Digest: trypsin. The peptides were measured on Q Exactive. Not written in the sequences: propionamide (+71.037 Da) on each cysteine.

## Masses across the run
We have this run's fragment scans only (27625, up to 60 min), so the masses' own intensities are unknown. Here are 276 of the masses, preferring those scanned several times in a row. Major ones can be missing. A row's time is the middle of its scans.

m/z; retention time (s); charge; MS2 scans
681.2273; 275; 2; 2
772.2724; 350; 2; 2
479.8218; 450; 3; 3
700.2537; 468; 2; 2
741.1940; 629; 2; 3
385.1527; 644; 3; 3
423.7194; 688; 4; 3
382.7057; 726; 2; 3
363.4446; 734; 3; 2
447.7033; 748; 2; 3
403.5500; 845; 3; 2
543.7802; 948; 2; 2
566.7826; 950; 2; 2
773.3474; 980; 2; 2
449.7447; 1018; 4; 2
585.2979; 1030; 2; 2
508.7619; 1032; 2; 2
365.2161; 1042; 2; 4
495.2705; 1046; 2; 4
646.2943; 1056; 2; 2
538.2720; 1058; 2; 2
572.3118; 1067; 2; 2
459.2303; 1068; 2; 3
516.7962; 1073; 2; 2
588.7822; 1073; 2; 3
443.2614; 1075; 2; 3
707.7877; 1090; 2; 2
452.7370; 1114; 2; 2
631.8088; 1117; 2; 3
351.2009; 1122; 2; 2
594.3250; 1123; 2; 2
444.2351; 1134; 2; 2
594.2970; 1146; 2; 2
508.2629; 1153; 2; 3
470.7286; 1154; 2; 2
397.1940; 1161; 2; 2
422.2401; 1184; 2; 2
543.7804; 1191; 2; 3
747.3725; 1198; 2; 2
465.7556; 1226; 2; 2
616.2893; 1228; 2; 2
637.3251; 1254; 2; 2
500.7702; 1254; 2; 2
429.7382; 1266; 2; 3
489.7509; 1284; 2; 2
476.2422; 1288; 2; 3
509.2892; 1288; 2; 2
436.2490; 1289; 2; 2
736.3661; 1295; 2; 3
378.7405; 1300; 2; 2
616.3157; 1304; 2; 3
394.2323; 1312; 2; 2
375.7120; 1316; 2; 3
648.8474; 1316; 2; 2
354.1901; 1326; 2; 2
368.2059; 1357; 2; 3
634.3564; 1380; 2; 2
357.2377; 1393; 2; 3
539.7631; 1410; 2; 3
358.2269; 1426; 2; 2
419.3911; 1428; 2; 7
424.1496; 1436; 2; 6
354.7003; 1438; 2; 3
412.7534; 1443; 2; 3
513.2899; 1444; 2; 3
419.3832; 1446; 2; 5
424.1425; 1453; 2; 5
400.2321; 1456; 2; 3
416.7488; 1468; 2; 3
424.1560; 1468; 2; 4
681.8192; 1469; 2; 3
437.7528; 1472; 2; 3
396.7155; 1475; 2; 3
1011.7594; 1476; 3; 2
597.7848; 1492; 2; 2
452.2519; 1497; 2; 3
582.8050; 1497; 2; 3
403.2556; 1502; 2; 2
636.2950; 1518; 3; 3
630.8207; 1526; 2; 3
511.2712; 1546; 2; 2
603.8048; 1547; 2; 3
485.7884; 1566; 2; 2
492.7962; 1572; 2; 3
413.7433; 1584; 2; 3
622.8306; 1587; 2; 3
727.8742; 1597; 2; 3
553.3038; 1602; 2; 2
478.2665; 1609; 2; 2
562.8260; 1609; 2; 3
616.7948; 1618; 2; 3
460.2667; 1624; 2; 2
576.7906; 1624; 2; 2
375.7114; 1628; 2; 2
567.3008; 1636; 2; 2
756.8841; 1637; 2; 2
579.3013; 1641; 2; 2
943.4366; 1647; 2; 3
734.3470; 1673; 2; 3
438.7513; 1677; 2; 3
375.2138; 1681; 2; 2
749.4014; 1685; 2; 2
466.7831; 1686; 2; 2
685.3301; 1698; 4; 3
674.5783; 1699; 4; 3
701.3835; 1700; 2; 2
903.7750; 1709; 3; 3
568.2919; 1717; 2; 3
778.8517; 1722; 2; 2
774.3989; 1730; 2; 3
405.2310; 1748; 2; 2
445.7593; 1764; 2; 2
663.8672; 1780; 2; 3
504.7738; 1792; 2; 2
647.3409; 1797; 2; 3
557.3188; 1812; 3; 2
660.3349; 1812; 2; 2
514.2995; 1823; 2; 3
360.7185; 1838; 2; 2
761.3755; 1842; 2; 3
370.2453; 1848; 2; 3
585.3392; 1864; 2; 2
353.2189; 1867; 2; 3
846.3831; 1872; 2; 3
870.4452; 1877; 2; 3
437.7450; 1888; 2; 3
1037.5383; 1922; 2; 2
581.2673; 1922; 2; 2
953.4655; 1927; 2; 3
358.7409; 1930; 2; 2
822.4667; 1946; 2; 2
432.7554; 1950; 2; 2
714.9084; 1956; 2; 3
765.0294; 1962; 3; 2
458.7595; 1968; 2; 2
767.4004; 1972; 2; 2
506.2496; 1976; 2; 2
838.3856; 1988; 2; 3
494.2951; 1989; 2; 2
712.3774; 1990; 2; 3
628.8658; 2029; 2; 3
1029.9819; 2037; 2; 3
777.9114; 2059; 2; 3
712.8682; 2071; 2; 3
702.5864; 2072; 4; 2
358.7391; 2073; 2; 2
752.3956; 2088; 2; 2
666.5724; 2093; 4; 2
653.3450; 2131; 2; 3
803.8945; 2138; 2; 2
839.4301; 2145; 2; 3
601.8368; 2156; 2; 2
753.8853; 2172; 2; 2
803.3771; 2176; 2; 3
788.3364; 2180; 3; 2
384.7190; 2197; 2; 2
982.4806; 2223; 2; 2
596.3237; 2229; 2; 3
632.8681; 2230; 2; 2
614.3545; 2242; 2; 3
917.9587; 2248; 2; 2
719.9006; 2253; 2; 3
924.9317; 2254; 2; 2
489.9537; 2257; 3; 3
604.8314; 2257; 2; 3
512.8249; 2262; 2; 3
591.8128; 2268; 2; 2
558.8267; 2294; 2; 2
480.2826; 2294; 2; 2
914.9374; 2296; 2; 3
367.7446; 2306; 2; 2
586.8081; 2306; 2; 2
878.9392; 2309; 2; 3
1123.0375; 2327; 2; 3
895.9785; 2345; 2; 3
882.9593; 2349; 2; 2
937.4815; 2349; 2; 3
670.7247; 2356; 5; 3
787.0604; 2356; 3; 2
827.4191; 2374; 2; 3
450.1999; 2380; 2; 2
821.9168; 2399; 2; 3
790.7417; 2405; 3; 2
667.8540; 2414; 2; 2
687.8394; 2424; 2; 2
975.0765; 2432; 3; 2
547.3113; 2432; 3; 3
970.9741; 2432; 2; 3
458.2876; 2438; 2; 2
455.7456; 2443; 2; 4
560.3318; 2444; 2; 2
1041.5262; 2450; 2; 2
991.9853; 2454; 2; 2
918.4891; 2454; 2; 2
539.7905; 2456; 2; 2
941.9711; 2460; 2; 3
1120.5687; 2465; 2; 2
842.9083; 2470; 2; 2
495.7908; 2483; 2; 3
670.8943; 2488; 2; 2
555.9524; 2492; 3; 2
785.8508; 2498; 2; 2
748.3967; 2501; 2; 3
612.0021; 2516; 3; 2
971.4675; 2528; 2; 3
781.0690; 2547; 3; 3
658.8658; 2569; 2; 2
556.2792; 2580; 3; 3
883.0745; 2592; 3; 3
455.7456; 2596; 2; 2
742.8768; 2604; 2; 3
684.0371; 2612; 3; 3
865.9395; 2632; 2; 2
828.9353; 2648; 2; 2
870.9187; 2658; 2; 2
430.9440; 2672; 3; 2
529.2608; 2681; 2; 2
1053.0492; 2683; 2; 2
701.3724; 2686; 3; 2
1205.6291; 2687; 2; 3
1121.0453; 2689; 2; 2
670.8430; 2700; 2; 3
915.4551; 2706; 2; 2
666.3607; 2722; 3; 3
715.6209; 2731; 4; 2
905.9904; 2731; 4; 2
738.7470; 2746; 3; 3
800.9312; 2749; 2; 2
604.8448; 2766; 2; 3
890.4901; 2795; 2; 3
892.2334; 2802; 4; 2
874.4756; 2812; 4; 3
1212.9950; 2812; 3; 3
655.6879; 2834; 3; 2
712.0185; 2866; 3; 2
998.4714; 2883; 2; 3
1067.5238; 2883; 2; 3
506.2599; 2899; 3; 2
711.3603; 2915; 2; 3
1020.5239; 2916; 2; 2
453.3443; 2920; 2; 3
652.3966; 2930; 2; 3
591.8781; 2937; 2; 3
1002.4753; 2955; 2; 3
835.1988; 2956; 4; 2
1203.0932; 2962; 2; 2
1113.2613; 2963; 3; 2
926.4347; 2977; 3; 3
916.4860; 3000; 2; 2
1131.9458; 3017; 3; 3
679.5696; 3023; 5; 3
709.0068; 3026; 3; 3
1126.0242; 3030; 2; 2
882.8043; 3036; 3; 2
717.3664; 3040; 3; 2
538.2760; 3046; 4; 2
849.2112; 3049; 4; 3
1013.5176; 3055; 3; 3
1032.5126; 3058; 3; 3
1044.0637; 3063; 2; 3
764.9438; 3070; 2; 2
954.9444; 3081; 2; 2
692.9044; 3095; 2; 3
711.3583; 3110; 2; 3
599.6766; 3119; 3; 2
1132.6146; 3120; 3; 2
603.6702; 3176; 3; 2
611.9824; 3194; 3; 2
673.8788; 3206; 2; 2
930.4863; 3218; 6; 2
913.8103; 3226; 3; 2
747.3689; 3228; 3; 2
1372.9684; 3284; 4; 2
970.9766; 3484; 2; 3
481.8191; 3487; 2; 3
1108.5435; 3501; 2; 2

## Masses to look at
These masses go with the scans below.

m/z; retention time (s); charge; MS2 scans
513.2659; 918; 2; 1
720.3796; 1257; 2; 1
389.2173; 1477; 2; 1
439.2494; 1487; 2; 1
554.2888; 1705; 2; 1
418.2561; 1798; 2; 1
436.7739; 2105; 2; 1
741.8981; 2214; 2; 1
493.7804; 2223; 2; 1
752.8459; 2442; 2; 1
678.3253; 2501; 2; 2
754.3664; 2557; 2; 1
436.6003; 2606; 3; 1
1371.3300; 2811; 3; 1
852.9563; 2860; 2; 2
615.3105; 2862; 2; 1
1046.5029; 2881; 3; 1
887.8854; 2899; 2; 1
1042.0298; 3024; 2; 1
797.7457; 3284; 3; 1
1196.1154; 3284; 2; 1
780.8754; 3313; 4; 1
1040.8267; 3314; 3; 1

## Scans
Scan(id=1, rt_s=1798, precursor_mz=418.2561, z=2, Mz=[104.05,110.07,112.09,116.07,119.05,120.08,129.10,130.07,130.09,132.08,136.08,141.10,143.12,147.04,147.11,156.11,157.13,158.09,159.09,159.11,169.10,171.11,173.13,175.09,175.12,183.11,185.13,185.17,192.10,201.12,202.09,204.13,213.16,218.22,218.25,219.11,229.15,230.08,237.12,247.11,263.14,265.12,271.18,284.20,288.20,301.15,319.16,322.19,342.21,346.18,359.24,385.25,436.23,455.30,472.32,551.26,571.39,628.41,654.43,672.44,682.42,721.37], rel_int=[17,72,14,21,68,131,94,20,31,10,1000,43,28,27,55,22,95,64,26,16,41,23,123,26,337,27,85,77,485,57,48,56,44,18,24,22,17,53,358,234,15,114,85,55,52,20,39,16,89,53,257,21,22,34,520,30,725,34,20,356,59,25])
Possible sequences:
#1 YTVIALR (99%)
Assigned peaks: 112.09 [immonium R-NH3] | 136.08 [immonium Y] | 157.13 [internal-IA-CO] | 158.09 [y1-NH3] | 173.13 [internal-TV-CO] | 175.12 [y1] | 183.11 [internal-TV-H2O] | 185.13 [internal-IA] | 185.17 [internal-VI-CO] | 201.12 [internal-TV] | 213.16 [internal-VI] | 237.12 [a2] | 247.11 [b2-H2O] | 265.12 [b2] | 271.18 [y2-NH3] | 284.20 [internal-VIA] | 288.20 [y2] | 342.21 [y3-NH3] | 346.18 [b3-H2O] | 359.24 [y3] | 385.25 [internal-TVIA] | 455.30 [y4-NH3] | 472.32 [y4] | 571.39 [y5] | 654.43 [y6-H2O] | 672.44 [y6]

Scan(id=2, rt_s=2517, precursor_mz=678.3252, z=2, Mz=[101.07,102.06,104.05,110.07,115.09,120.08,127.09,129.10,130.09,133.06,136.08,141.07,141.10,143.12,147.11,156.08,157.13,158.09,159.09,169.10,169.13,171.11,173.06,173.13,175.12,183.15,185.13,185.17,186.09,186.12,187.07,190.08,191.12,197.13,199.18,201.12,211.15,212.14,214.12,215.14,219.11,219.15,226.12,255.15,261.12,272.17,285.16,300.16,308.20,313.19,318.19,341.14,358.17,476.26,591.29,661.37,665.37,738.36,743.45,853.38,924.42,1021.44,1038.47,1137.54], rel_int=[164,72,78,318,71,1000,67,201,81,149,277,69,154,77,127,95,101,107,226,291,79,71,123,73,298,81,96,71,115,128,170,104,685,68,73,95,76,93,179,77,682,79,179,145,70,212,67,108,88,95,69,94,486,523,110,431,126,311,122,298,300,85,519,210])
Possible sequences:
#1 AFVNADFDGFPR (99%)
Assigned peaks: 120.08 [immonium F] | 158.09 [y1-NH3] | 173.06 [internal-DG] | 175.12 [y1] | 186.09 [internal-NA] | 186.12 [internal-VN-CO] | 187.07 [internal-AD] | 191.12 [a2] | 214.12 [internal-VN] | 219.11 [b2] | 255.15 [y2-NH3] | 272.17 [y2] | 285.16 [internal-VNA] | 318.19 [b3] | 476.26 [y4] | 591.29 [y5] | 738.36 [y6] | 853.38 [y7] | 924.42 [y8] | 1021.44 [y9-NH3] | 1038.47 [y9] | 1137.54 [y10]

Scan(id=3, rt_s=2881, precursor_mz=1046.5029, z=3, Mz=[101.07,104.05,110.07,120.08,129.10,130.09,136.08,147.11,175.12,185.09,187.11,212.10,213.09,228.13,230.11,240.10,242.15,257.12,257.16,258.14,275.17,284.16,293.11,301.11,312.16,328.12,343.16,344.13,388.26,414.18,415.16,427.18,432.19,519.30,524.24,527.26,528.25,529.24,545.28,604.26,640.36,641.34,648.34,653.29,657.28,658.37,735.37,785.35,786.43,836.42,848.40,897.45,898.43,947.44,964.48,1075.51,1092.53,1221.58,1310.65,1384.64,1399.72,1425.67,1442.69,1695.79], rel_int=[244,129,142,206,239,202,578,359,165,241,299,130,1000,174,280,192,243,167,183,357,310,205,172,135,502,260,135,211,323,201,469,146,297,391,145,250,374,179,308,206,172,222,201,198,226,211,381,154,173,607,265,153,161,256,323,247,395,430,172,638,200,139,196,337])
Possible sequences:
#1 QTMALLQQGENLDPDVYEQQTSEMLQK (99%)
Assigned peaks: 101.07 [a1] | 104.05 [immonium M] | 129.10 [y1-H2O] | 130.09 [y1-NH3] | 136.08 [immonium Y] | 147.11 [y1] | 212.10 [b2-H2O] | 213.09 [b2-NH3] | 228.13 [internal-NL] | 230.11 [b2] | 242.15 [internal-LQ] | 257.12 [internal-QQ] | 258.14 [y2-NH3] | 275.17 [y2] | 293.11 [internal-YE] | 301.11 [internal-GEN] | 312.16 [internal-PDV] | 328.12 [internal-DPD] | 343.16 [internal-NLD] | 344.13 [b3-NH3] | 388.26 [y3] | 414.18 [b4-H2O] | 415.16 [b4-NH3] | 427.18 [internal-DPDV] | 432.19 [b4] | 519.30 [y4] | 527.26 [b5-H2O] | 528.25 [b5-NH3] | 545.28 [b5] | 604.26 [internal-PDVYE] | 641.34 [b6-NH3] | 648.34 [y5] | 735.37 [y6] | 836.42 [y7] | 848.40 [y14^2] | 897.45 [b8-NH3] | 947.44 [y8-NH3] | 964.48 [y8] | 1075.51 [y9-NH3] | 1092.53 [y9] | 1221.58 [y10] | 1310.65 [b12-NH3] | 1384.64 [y11] | 1425.67 [b13-NH3] | 1442.69 [b13] | 1695.79 [y14]

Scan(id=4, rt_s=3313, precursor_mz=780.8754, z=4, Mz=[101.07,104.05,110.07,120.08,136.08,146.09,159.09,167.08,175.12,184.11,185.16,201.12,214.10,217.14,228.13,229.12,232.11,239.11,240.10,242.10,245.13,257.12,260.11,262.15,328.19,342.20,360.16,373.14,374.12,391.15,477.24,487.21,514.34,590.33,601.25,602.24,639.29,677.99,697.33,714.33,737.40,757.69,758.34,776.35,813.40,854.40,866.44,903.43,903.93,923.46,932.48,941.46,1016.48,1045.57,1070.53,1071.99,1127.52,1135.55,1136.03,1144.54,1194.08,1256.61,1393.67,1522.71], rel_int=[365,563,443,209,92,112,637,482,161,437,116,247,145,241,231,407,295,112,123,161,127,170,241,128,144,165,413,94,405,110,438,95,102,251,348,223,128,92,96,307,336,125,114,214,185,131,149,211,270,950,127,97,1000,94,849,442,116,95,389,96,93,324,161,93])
Possible sequences:
#1 QMMLDLVQQPEHFQHWFGEFISQSR picked at isotope +2 (99%)
Assigned peaks: 101.07 [a1] | 104.05 [immonium M] | 110.07 [immonium H] | 120.08 [immonium F] | 159.09 [immonium W] | 175.12 [y1] | 201.12 [internal-IS] | 217.14 [internal-ML-CO] | 228.13 [internal-VQ] | 229.12 [internal-LD] | 232.11 [a2] | 242.10 [b2-H2O] | 245.13 [internal-ML] | 257.12 [internal-QQ] | 260.11 [b2] | 262.15 [y2] | 328.19 [internal-DLV] | 342.20 [internal-LDL] | 360.16 [internal-MLD] | 373.14 [b3-H2O] | 374.12 [b3-NH3] | 391.15 [b3] | 477.24 [y4] | 487.21 [b4-NH3] | 590.33 [y5] | 601.25 [b5-H2O] | 639.29 [internal-PEHFQ] | 677.99 [y16^3] | 697.33 [y11^2] | 714.33 [b6-H2O] | 737.40 [y6] | 776.35 [internal-PEHFQH] | 813.40 [b7-H2O] | 854.40 [b14-H2O^2] | 866.44 [y7] | 903.43 [y14^2] | 903.93 [y14^2 iso1] | 923.46 [y8] | 941.46 [b8-H2O] | 1016.48 [y16^2] | 1070.53 [y9] | 1071.99 [y17-NH3^2] | 1136.03 [y18-NH3^2] | 1144.54 [y18^2] | 1194.08 [y19^2] | 1256.61 [y10] | 1393.67 [y11]

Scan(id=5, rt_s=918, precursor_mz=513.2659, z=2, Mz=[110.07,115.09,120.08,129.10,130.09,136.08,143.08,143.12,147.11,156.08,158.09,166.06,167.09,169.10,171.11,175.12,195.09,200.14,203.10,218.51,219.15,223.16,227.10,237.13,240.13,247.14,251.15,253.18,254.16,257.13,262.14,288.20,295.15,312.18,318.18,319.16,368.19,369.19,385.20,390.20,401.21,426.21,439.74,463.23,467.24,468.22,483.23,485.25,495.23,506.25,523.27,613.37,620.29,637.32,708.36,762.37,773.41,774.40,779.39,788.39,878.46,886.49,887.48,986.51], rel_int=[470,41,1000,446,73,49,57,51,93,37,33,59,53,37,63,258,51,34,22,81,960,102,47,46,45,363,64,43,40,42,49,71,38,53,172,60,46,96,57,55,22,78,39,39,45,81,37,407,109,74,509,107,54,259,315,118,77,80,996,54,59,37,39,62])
Possible sequences:
#1 FVAANPNHR (90%)
Assigned peaks: 110.07 [immonium H] | 115.09 [internal-AA-CO] | 120.08 [immonium F] | 143.08 [internal-AA] | 143.12 [internal-VA-CO] | 158.09 [y1-NH3] | 171.11 [internal-VA] | 175.12 [y1] | 219.15 [a2] | 247.14 [b2] | 257.13 [internal-AAN] | 262.14 [y4^2] | 295.15 [y2-NH3] | 312.18 [y2] | 318.18 [b3] | 319.16 [y5^2] | 390.20 [y7^2] | 439.74 [y8^2] | 485.25 [b5-H2O] | 506.25 [y4-NH3] | 523.27 [y4] | 620.29 [y5-NH3] | 637.32 [y5] | 708.36 [y6] | 762.37 [y7-NH3] | 779.39 [y7] | 878.46 [y8]

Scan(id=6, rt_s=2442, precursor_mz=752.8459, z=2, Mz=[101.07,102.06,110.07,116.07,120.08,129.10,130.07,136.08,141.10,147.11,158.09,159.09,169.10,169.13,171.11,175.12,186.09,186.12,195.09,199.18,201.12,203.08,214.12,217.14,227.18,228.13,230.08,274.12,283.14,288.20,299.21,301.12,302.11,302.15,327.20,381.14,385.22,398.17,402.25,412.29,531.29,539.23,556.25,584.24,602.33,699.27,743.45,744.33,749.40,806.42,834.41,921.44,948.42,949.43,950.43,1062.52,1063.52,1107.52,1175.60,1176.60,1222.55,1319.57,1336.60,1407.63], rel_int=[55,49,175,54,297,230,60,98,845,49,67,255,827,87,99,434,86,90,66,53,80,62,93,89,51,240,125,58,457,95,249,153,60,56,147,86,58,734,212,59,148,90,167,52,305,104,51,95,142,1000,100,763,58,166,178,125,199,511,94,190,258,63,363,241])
Possible sequences:
#1 PANDWDGFAENLR (99%)
Assigned peaks: 102.06 [immonium E] | 120.08 [immonium F] | 141.10 [a2] | 158.09 [y1-NH3] | 159.09 [immonium W] | 169.10 [b2] | 175.12 [y1] | 186.09 [internal-AN] | 228.13 [internal-NL] | 230.08 [internal-ND] | 274.12 [internal-DW-CO] | 283.14 [b3] | 288.20 [y2] | 301.12 [internal-AND] | 302.11 [internal-DW] | 381.14 [b4-NH3] | 385.22 [y3-NH3] | 398.17 [b4] | 402.25 [y3] | 531.29 [y4] | 556.25 [a5] | 584.24 [b5] | 602.33 [y5] | 699.27 [b6] | 744.33 [precursor-NH3^2] | 749.40 [y6] | 806.42 [y7] | 921.44 [y8] | 1107.52 [y9] | 1222.55 [y10] | 1319.57 [y11-NH3] | 1336.60 [y11] | 1407.63 [y12]

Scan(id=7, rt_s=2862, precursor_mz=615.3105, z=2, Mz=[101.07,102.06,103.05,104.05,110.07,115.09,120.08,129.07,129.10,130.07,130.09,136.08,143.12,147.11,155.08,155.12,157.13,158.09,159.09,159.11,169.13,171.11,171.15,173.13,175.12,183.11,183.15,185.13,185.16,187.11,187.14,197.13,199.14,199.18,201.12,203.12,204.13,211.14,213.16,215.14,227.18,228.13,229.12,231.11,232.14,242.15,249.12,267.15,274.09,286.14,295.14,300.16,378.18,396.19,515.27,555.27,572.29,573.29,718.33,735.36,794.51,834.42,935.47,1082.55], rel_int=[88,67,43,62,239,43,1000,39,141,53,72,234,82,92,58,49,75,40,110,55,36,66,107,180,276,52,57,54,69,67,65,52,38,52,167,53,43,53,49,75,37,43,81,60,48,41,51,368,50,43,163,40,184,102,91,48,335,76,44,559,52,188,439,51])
Possible sequences:
#1 FFTVYGPWGR (99%)
Assigned peaks: 120.08 [immonium F] | 136.08 [immonium Y] | 155.08 [internal-GP] | 158.09 [y1-NH3] | 159.09 [immonium W] | 173.13 [internal-TV-CO] | 175.12 [y1] | 183.11 [internal-TV-H2O] | 201.12 [internal-TV] | 231.11 [internal-FT-H2O] | 232.14 [y2] | 249.12 [internal-FT] | 267.15 [a2] | 295.14 [b2] | 378.18 [b3-H2O] | 396.19 [b3] | 515.27 [y4] | 555.27 [y5-NH3] | 572.29 [y5] | 718.33 [y6-NH3] | 735.36 [y6] | 834.42 [y7] | 935.47 [y8] | 1082.55 [y9]

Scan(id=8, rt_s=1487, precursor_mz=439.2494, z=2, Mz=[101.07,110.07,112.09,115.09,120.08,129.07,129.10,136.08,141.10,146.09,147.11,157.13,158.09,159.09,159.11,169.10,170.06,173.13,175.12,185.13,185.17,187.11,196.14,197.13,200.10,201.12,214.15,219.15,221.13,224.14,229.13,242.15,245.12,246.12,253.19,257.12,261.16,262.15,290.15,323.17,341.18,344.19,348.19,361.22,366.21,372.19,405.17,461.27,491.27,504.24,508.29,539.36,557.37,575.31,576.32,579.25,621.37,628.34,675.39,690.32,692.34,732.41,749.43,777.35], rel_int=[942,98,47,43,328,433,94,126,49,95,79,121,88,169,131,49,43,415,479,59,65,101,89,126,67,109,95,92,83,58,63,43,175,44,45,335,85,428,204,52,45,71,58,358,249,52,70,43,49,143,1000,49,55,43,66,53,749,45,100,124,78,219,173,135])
Possible sequences:
#1 GAQLFVSR (99%)
Assigned peaks: 101.07 [a2] | 112.09 [immonium R-NH3] | 120.08 [immonium F] | 129.07 [b2] | 158.09 [y1-NH3] | 159.11 [internal-VS-CO] | 169.10 [internal-VS-H2O] | 175.12 [y1] | 187.11 [internal-VS] | 200.10 [internal-AQ] | 214.15 [internal-QL-CO] | 229.13 [a3] | 242.15 [internal-QL] | 245.12 [y2-NH3] | 257.12 [b3] | 261.16 [internal-LF] | 262.15 [y2] | 344.19 [y3-NH3] | 361.22 [y3] | 366.21 [y6-H2O^2] | 491.27 [y4-NH3] | 508.29 [y4] | 621.37 [y5] | 732.41 [y6-NH3] | 749.43 [y6]

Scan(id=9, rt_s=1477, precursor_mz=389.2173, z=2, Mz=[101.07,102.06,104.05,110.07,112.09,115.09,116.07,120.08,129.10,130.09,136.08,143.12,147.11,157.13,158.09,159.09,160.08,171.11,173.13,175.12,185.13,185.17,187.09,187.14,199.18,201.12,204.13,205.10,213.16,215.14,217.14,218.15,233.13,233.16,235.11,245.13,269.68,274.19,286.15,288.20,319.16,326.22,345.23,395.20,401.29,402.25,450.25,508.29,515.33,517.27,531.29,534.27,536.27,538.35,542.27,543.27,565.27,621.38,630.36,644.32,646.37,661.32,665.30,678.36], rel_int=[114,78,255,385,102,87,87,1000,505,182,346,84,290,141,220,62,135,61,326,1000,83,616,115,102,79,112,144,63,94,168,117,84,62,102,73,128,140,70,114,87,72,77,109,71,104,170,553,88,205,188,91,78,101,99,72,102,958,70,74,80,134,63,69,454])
Possible sequences:
#1 FDIGGIR (45%)
#2 FDLGGLR (45%)
Mass alone cannot separate the I and L versions.
Assigned peaks for the leading candidate: 112.09 [immonium R-NH3] | 120.08 [immonium F] | 158.09 [y1-NH3] | 175.12 [y1] | 288.20 [y2] | 345.23 [y3] | 402.25 [y4] | 515.33 [y5] | 630.36 [y6]

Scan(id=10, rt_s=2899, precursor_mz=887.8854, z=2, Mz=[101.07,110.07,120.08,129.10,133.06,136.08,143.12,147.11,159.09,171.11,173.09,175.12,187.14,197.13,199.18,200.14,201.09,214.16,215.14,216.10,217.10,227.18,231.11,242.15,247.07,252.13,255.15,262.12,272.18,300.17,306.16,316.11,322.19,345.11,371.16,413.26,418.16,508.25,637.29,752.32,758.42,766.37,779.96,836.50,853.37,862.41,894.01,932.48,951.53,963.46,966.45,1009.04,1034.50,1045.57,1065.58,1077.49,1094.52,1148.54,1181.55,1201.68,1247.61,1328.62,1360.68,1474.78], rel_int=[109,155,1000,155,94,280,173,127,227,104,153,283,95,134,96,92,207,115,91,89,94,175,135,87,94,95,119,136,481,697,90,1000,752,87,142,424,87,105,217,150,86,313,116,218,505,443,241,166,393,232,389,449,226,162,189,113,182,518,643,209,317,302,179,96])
Possible sequences:
#1 AEDMFSQLTDEADFR (99%)
Assigned peaks: 101.07 [immonium Q] | 120.08 [immonium F] | 173.09 [a2] | 175.12 [y1] | 201.09 [b2] | 316.11 [b3] | 322.19 [y2] | 508.25 [y4] | 637.29 [y5] | 752.32 [y6] | 853.37 [y7] | 966.45 [y8] | 1077.49 [y9-NH3] | 1094.52 [y9] | 1181.55 [y10] | 1328.62 [y11]

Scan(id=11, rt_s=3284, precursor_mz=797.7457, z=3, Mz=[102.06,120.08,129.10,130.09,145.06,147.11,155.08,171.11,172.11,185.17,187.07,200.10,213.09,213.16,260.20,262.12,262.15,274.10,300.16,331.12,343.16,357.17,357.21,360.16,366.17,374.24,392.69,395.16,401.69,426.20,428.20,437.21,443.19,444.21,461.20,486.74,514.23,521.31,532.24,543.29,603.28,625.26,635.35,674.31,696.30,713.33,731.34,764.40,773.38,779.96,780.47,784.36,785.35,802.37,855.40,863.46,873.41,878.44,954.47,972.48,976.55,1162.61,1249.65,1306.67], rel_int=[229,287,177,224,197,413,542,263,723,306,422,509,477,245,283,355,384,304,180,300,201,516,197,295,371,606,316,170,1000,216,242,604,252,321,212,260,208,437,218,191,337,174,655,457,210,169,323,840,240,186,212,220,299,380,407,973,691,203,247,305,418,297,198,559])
Possible sequences:
#1 QAPDFTAAAVLGSGEIVENFNLK (99%)
Assigned peaks: 102.06 [immonium E] | 120.08 [immonium F] | 129.10 [y1-H2O] | 130.09 [y1-NH3] | 145.06 [internal-GS] | 147.11 [y1] | 171.11 [internal-AV] | 172.11 [a2] | 185.17 [internal-VL-CO] | 187.07 [internal-GE] | 200.10 [b2] | 213.09 [internal-PD] | 213.16 [internal-VL] | 260.20 [y2] | 262.12 [internal-NF] | 274.10 [internal-SGE] | 300.16 [internal-GEI] | 331.12 [internal-GSGE] | 343.16 [internal-VEN] | 357.21 [y3-NH3] | 360.16 [internal-PDF] | 374.24 [y3] | 395.16 [b4-NH3] | 461.20 [internal-PDFT] | 521.31 [y4] | 532.24 [internal-PDFTA] | 603.28 [internal-PDFTAA] | 635.35 [y5] | 713.33 [b7-H2O] | 731.34 [b7] | 764.40 [y6] | 784.36 [b8-H2O] | 785.35 [b8-NH3] | 802.37 [b8] | 855.40 [b9-H2O] | 863.46 [y7] | 873.41 [b9] | 954.47 [b10-H2O] | 972.48 [b10] | 976.55 [y8] | 1162.61 [y10] | 1249.65 [y11] | 1306.67 [y12]

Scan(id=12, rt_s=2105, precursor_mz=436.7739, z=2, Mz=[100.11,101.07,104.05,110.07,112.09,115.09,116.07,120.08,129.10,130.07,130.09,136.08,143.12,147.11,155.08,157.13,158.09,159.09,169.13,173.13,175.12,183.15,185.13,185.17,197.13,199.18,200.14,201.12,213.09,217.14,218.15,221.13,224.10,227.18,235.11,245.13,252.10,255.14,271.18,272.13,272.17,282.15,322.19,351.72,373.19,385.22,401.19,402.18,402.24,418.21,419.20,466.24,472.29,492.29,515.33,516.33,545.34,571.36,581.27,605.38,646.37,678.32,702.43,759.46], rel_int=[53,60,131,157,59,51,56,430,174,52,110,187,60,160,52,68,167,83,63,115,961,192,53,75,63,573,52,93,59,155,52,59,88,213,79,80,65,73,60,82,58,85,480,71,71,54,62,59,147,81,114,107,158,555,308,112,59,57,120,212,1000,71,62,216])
Possible sequences:
#1 ILMNLLR (60%)
Assigned peaks: 104.05 [immonium M] | 112.09 [immonium R-NH3] | 158.09 [y1-NH3] | 175.12 [y1] | 199.18 [a2] | 227.18 [b2] | 271.18 [y2-NH3] | 515.33 [y4] | 646.37 [y5] | 759.46 [y6]

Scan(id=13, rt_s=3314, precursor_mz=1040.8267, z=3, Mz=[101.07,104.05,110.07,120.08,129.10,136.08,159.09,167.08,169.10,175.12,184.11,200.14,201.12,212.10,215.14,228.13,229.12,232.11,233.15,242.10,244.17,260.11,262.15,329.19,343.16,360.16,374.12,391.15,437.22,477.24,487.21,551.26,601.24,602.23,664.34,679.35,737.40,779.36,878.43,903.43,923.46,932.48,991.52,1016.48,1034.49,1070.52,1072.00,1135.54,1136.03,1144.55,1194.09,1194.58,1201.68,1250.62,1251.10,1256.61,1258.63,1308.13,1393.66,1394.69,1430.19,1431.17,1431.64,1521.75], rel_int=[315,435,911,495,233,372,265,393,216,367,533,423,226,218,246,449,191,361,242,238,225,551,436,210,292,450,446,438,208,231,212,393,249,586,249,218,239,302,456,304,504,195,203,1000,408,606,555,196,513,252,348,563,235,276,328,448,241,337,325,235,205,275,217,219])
Possible sequences:
#1 QMMLDLVQQPEHFQHWFGEFISQSR picked at isotope +2 (98%)
Assigned peaks: 101.07 [a1] | 104.05 [immonium M] | 110.07 [immonium H] | 120.08 [immonium F] | 159.09 [immonium W] | 175.12 [y1] | 200.14 [internal-VQ-CO] | 201.12 [internal-IS] | 228.13 [internal-VQ] | 229.12 [internal-LD] | 232.11 [a2] | 242.10 [b2-H2O] | 260.11 [b2] | 262.15 [y2] | 360.16 [internal-MLD] | 374.12 [b3-NH3] | 391.15 [b3] | 477.24 [y4] | 487.21 [b4-NH3] | 602.23 [b5-NH3] | 737.40 [y6] | 903.43 [y14^2] | 923.46 [y8] | 1016.48 [y16^2] | 1034.49 [precursor-NH3^3] | 1070.52 [y9] | 1072.00 [y17-NH3^2] | 1135.54 [y18-H2O^2] | 1136.03 [y18-NH3^2] | 1144.55 [y18^2] | 1194.09 [y19^2] | 1250.62 [y20^2] | 1256.61 [y10] | 1308.13 [y21^2] | 1393.66 [y11] | 1430.19 [y23^2] | 1521.75 [y12]

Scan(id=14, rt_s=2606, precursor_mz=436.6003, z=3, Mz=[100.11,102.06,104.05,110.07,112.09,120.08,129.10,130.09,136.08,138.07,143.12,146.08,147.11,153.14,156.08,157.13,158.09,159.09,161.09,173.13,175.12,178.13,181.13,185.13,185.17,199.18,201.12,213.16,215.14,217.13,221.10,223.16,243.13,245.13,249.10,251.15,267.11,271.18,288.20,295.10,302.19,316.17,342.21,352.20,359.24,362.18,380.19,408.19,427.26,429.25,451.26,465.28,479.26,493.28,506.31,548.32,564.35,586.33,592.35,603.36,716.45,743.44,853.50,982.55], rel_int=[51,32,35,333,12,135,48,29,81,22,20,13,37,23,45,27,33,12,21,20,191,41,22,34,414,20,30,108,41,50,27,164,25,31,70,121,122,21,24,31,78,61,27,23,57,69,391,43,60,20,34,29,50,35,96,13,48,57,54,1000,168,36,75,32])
Possible sequences:
#1 LVLEHIPFALR (99%)
Assigned peaks: 102.06 [immonium E] | 110.07 [immonium H] | 112.09 [immonium R-NH3] | 120.08 [immonium F] | 157.13 [internal-AL-CO] | 158.09 [y1-NH3] | 175.12 [y1] | 185.13 [internal-AL] | 185.17 [a2] | 213.16 [b2] | 215.14 [internal-LE-CO] | 217.13 [internal-PF-CO] | 223.16 [internal-HI-CO] | 243.13 [internal-LE] | 245.13 [internal-PF] | 249.10 [internal-EH-H2O] | 251.15 [internal-HI] | 267.11 [internal-EH] | 271.18 [y2-NH3] | 288.20 [y2] | 302.19 [y5^2] | 316.17 [internal-PFA] | 342.21 [y3-NH3] | 359.24 [y3] | 362.18 [internal-LEH-H2O] | 380.19 [internal-LEH] | 427.26 [y7^2] | 429.25 [internal-IPFA] | 479.26 [internal-VLEH] | 493.28 [internal-LEHI] | 506.31 [y4] | 548.32 [y9^2] | 564.35 [a5] | 586.33 [y5-NH3] | 592.35 [b5] | 603.36 [y5] | 716.45 [y6] | 853.50 [y7] | 982.55 [y8]

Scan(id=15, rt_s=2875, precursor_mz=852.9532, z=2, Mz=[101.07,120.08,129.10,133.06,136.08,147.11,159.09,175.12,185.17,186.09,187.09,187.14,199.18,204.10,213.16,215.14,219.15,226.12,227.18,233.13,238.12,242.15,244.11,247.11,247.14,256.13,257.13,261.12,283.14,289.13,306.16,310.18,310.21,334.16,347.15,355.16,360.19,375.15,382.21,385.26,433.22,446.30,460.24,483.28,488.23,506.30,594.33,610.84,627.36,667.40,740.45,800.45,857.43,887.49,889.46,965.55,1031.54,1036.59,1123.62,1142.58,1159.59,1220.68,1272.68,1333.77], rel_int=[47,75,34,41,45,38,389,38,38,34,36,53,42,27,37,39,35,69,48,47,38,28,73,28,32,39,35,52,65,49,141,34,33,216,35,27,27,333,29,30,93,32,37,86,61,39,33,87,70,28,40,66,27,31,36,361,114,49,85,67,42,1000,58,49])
Possible sequences:
#1 WFVLQGSSPAADVLSK (99%)
Assigned peaks: 101.07 [immonium Q] | 120.08 [immonium F] | 129.10 [y1-H2O] | 147.11 [y1] | 159.09 [immonium W] | 238.12 [internal-SPA-H2O] | 256.13 [internal-SPA] | 306.16 [a2] | 334.16 [b2] | 355.16 [internal-PAAD] | 433.22 [b3] | 446.30 [y4] | 800.45 [y8] | 887.49 [y9] | 1031.54 [y11] | 1142.58 [y12-NH3] | 1159.59 [y12] | 1272.68 [y13]

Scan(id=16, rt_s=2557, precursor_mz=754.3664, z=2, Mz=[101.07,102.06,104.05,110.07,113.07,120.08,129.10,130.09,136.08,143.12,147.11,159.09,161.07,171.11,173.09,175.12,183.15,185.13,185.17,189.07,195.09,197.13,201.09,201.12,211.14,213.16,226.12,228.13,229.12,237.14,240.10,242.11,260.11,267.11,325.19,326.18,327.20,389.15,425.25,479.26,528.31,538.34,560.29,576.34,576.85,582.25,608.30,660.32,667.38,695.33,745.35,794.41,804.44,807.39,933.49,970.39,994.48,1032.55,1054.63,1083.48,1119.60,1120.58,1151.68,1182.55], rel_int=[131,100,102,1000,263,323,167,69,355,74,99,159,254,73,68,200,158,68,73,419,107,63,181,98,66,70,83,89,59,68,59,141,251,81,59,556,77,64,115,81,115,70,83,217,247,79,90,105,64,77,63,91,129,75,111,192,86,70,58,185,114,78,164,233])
Possible sequences:
#1 GMAESVEHEIVHGL (99%)
Assigned peaks: 102.06 [immonium E] | 104.05 [immonium M] | 110.07 [immonium H] | 161.07 [a2] | 171.11 [y2-H2O] | 173.09 [internal-AE-CO] | 185.17 [internal-IV-CO] | 189.07 [b2] | 195.09 [internal-HG] | 201.09 [internal-AE] | 201.12 [internal-VE-CO] | 213.16 [internal-IV] | 229.12 [internal-VE] | 237.14 [internal-VH] | 260.11 [b3] | 267.11 [internal-EH] | 326.18 [y3] | 389.15 [b4] | 425.25 [y4] | 479.26 [internal-HEIV] | 538.34 [y5] | 560.29 [y10^2] | 660.32 [y12^2] | 667.38 [y6] | 745.35 [precursor-H2O^2] | 804.44 [y7] | 933.49 [y8] | 970.39 [b9] | 1032.55 [y9] | 1083.48 [b10] | 1119.60 [y10] | 1182.55 [b11]

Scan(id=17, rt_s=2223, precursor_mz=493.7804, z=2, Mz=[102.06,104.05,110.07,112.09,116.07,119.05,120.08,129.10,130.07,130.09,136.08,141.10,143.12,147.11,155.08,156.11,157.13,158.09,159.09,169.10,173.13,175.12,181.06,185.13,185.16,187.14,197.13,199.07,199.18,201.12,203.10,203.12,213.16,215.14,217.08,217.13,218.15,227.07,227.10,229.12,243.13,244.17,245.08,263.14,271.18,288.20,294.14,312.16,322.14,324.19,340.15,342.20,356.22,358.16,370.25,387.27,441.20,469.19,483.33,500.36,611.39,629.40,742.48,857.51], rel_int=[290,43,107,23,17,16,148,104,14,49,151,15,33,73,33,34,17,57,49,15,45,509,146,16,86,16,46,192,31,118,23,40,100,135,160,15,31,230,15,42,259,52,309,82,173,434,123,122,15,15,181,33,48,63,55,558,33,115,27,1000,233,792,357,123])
Possible sequences:
#1 EDLELVLR (99%)
Assigned peaks: 102.06 [a1] | 112.09 [immonium R-NH3] | 158.09 [y1-NH3] | 175.12 [y1] | 185.16 [internal-LV-CO] | 201.12 [internal-DL-CO] | 213.16 [internal-LV] | 215.14 [internal-LE-CO] | 217.08 [a2] | 227.07 [b2-H2O] | 229.12 [internal-DL] | 243.13 [internal-LE] | 245.08 [b2] | 271.18 [y2-NH3] | 288.20 [y2] | 324.19 [internal-ELV-H2O] | 340.15 [b3-H2O] | 342.20 [internal-ELV] | 356.22 [internal-LEL] | 358.16 [b3] | 370.25 [y3-NH3] | 387.27 [y3] | 469.19 [b4-H2O] | 483.33 [y4-NH3] | 500.36 [y4] | 611.39 [y5-H2O] | 629.40 [y5] | 742.48 [y6] | 857.51 [y7]

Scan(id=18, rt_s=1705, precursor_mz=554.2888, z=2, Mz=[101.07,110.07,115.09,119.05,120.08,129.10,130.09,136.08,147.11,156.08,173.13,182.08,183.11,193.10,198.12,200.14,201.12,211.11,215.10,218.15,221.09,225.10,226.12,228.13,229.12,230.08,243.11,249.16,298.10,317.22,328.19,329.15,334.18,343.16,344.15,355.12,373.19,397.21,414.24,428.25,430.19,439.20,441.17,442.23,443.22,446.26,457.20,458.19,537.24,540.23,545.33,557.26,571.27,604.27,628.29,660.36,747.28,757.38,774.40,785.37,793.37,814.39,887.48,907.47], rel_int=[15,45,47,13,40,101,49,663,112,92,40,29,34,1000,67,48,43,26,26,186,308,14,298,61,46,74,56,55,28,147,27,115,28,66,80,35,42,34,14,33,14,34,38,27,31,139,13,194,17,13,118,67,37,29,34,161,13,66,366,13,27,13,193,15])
Possible sequences:
#1 GYLNDVEVAK (99%)
Assigned peaks: 129.10 [y1-H2O] | 130.09 [y1-NH3] | 136.08 [immonium Y] | 147.11 [y1] | 193.10 [a2] | 200.14 [y2-H2O] | 201.12 [y2-NH3] | 211.11 [internal-VE-H2O] | 215.10 [internal-DV] | 218.15 [y2] | 221.09 [b2] | 228.13 [internal-LN] | 229.12 [internal-VE] | 230.08 [internal-ND] | 317.22 [y3] | 328.19 [internal-VEV] | 329.15 [internal-NDV] | 334.18 [b3] | 343.16 [internal-LND] | 344.15 [internal-DVE] | 428.25 [y4-H2O] | 442.23 [internal-LNDV] | 446.26 [y4] | 458.19 [internal-NDVE] | 545.33 [y5] | 660.36 [y6] | 757.38 [y7-NH3] | 774.40 [y7] | 887.48 [y8]

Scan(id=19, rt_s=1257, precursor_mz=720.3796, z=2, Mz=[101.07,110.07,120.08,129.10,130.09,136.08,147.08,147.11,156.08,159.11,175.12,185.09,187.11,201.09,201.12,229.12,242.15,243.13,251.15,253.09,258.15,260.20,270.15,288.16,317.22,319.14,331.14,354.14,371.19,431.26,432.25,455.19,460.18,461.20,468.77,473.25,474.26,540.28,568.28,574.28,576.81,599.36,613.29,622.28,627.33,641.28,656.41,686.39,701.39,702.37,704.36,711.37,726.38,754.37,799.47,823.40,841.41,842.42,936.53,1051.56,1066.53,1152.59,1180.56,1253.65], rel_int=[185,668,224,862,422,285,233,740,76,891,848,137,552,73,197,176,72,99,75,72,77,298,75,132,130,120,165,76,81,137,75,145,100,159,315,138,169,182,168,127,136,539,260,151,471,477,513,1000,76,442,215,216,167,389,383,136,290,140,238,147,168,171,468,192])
Possible sequences:
#1 SVTTDHISPAGNIK (99%)
Assigned peaks: 110.07 [immonium H] | 129.10 [y1-H2O] | 130.09 [y1-NH3] | 147.11 [y1] | 159.11 [a2] | 185.09 [internal-SP] | 187.11 [b2] | 201.12 [internal-VT] | 251.15 [internal-HI] | 253.09 [internal-DH] | 260.20 [y2] | 270.15 [b3-H2O] | 288.16 [b3] | 354.14 [internal-TDH] | 371.19 [b4-H2O] | 431.26 [y4] | 455.19 [internal-TTDH] | 468.77 [y9^2] | 576.81 [y11^2] | 599.36 [y6] | 627.33 [y12^2] | 686.39 [y7] | 711.37 [precursor-H2O^2] | 726.38 [a7] | 754.37 [b7] | 799.47 [y8] | 823.40 [b8-H2O] | 841.41 [b8] | 936.53 [y9] | 1051.56 [y10] | 1066.53 [b11] | 1152.59 [y11] | 1180.56 [b12] | 1253.65 [y12]

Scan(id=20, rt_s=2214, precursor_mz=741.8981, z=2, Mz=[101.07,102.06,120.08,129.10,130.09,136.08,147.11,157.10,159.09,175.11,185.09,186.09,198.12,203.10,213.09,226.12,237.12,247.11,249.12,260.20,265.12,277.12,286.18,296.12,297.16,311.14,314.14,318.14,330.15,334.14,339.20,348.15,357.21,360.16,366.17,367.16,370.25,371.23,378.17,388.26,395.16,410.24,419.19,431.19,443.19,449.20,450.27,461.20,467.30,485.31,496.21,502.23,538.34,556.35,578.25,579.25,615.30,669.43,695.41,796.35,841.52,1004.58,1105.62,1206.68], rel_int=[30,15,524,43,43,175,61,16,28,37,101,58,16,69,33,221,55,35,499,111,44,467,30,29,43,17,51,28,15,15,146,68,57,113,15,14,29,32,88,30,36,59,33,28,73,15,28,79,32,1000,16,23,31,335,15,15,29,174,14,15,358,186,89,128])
Possible sequences:
#1 FETTYTALAPQLK (99%)
Assigned peaks: 101.07 [immonium Q] | 102.06 [immonium E] | 120.08 [immonium F] | 129.10 [y1-H2O] | 130.09 [y1-NH3] | 136.08 [immonium Y] | 147.11 [y1] | 175.11 [internal-TT-CO] | 185.09 [internal-TT-H2O] | 198.12 [internal-PQ-CO] | 203.10 [internal-TT] | 226.12 [internal-PQ] | 237.12 [internal-TY-CO] | 247.11 [internal-TY-H2O] | 249.12 [a2] | 260.20 [y2] | 265.12 [internal-TY] | 277.12 [b2] | 286.18 [internal-TAL] | 297.16 [internal-APQ] | 339.20 [internal-PQL] | 348.15 [internal-TTY-H2O] | 357.21 [internal-TALA] | 360.16 [b3-H2O] | 366.17 [internal-TTY] | 370.25 [y3-H2O] | 371.23 [y3-NH3] | 378.17 [b3] | 388.26 [y3] | 410.24 [internal-LAPQ] | 461.20 [b4-H2O] | 467.30 [y4-H2O] | 485.31 [y4] | 556.35 [y5] | 669.43 [y6] | 796.35 [b7-H2O] | 841.52 [y8] | 1004.58 [y9] | 1105.62 [y10] | 1206.68 [y11]

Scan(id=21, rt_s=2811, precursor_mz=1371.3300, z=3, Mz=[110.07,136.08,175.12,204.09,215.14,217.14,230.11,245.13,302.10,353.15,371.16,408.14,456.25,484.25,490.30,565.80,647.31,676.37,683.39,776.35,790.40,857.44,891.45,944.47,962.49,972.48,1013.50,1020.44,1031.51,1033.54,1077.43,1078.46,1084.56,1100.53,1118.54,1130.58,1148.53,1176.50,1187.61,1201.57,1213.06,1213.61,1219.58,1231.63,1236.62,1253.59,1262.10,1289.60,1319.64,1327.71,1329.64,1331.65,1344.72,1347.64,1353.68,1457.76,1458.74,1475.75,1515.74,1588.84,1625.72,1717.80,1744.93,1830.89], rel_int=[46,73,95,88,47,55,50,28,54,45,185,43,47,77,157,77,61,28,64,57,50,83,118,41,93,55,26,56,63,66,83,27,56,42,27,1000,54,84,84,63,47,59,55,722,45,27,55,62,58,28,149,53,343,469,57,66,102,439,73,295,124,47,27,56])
Possible sequences:
#1 YVIGHLCSSSTQPASDIYEDEGVIMITPAATNADLTTR picked at isotope +1 (99%)
Assigned peaks: 110.07 [immonium H] | 136.08 [immonium Y] | 175.12 [y1] | 215.14 [internal-IT] | 230.11 [internal-TQ] | 245.13 [b2-H2O] | 302.10 [internal-DEG] | 371.16 [internal-PASD] | 408.14 [internal-YED] | 484.25 [internal-PASDI] | 490.30 [y4] | 565.80 [y11^2] | 647.31 [internal-PASDIY] | 676.37 [y6] | 683.39 [b6] | 790.40 [y7] | 857.44 [b7] | 891.45 [y8] | 944.47 [b8] | 962.49 [y9] | 1013.50 [b9-H2O] | 1031.51 [b9] | 1033.54 [y10] | 1100.53 [b10-H2O] | 1118.54 [b10] | 1130.58 [y11] | 1201.57 [b11-H2O] | 1213.61 [y12-H2O] | 1219.58 [b11] | 1231.63 [y12] | 1289.60 [y24-H2O^2] | 1319.64 [a12] | 1327.71 [y13-NH3] | 1329.64 [b12-H2O] | 1344.72 [y13] | 1347.64 [b12] | 1457.76 [y14-H2O] | 1458.74 [y14-NH3] | 1475.75 [y14] | 1515.74 [b14] | 1588.84 [y15] | 1717.80 [b16] | 1744.93 [y17] | 1830.89 [b17]

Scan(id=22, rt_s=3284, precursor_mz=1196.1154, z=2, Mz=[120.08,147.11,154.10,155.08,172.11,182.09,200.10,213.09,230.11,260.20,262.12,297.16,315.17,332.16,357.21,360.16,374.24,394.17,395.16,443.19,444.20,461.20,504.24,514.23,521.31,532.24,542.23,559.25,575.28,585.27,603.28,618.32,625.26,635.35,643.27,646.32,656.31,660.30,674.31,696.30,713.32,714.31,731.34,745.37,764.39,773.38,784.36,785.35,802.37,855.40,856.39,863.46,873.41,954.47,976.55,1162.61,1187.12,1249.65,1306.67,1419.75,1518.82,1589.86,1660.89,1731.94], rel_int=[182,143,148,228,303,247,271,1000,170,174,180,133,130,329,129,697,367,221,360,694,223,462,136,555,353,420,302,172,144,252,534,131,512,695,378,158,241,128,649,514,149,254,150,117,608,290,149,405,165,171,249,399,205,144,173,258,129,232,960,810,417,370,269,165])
Same neutral mass as scan 11, in a different charge state and at about the same time. Recurring here: that scan's y4, y5, y6, y7, y8, y10, y11 and y12.
Possible sequences:
#1 QAPDFTAAAVLGSGEIVENFNLK (99%)
Assigned peaks: 120.08 [immonium F] | 147.11 [y1] | 172.11 [a2] | 182.09 [b2-H2O] | 200.10 [b2] | 213.09 [internal-PD] | 260.20 [y2] | 262.12 [internal-NF] | 297.16 [b3] | 315.17 [internal-TAAA] | 357.21 [y3-NH3] | 360.16 [internal-PDF] | 374.24 [y3] | 394.17 [b4-H2O] | 395.16 [b4-NH3] | 461.20 [internal-PDFT] | 521.31 [y4] | 532.24 [internal-PDFTA] | 542.23 [b5-NH3] | 559.25 [b5] | 603.28 [internal-PDFTAA] | 618.32 [y5-NH3] | 635.35 [y5] | 643.27 [b6-NH3] | 660.30 [b6] | 713.32 [b7-H2O] | 714.31 [b7-NH3] | 731.34 [b7] | 764.39 [y6] | 784.36 [b8-H2O] | 785.35 [b8-NH3] | 802.37 [b8] | 855.40 [b9-H2O] | 856.39 [b9-NH3] | 863.46 [y7] | 873.41 [b9] | 954.47 [b10-H2O] | 976.55 [y8] | 1162.61 [y10] | 1187.12 [precursor-H2O^2] | 1249.65 [y11] | 1306.67 [y12] | 1419.75 [y13] | 1518.82 [y14] | 1589.86 [y15] | 1660.89 [y16] | 1731.94 [y17]

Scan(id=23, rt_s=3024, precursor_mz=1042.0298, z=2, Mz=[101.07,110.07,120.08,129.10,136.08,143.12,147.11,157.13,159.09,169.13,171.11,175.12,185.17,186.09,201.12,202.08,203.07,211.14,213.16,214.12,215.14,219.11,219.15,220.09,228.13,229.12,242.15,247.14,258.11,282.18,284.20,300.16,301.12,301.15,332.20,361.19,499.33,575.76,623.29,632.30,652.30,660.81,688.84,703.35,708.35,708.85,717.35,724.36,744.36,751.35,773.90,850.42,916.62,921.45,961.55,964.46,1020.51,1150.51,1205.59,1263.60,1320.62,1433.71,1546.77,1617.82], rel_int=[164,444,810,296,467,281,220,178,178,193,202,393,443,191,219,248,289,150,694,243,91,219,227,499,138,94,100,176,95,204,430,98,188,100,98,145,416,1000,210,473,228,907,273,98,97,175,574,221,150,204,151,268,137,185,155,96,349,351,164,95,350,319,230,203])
Possible sequences:
#1 GIPTTHADQVNADLLAFVNS (90%)
Assigned peaks: 101.07 [immonium Q] | 110.07 [immonium H] | 120.08 [immonium F] | 143.12 [a2] | 171.11 [b2] | 202.08 [y2-H2O] | 203.07 [y2-NH3] | 220.09 [y2] | 300.16 [internal-PTT] | 301.12 [internal-NAD] | 301.15 [y3-H2O] | 332.20 [internal-LAF] | 361.19 [internal-FVN] | 652.30 [b13-NH3^2] | 660.81 [b13^2] | 708.35 [b14-H2O^2] | 708.85 [b14-NH3^2] | 717.35 [b14^2] | 773.90 [b15^2] | 921.45 [b9] | 1020.51 [b10] | 1205.59 [b12] | 1320.62 [b13] | 1433.71 [b14] | 1546.77 [b15] | 1617.82 [b16]

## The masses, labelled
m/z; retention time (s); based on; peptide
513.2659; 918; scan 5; FVAANPNHR
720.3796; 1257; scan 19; SVTTDHISPAGNIK
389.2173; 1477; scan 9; FDIGGIR (I or L uncertain)
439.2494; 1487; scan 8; GAQLFVSR
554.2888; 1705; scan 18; GYLNDVEVAK
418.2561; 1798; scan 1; YTVIALR
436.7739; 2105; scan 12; ILMNLLR (uncertain)
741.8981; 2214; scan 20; FETTYTALAPQLK
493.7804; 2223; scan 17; EDLELVLR
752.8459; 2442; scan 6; PANDWDGFAENLR
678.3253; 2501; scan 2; AFVNADFDGFPR
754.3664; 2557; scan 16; GMAESVEHEIVHGL
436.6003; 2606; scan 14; LVLEHIPFALR
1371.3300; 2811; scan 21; YVIGHLCSSSTQPASDIYEDEGVIMITPAATNADLTTR picked at isotope +1
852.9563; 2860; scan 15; WFVLQGSSPAADVLSK
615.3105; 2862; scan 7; FFTVYGPWGR
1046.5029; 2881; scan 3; QTMALLQQGENLDPDVYEQQTSEMLQK
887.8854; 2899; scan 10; AEDMFSQLTDEADFR
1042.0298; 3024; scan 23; GIPTTHADQVNADLLAFVNS
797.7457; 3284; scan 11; QAPDFTAAAVLGSGEIVENFNLK
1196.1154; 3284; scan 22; QAPDFTAAAVLGSGEIVENFNLK
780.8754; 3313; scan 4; QMMLDLVQQPEHFQHWFGEFISQSR picked at isotope +2
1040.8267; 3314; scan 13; QMMLDLVQQPEHFQHWFGEFISQSR picked at isotope +2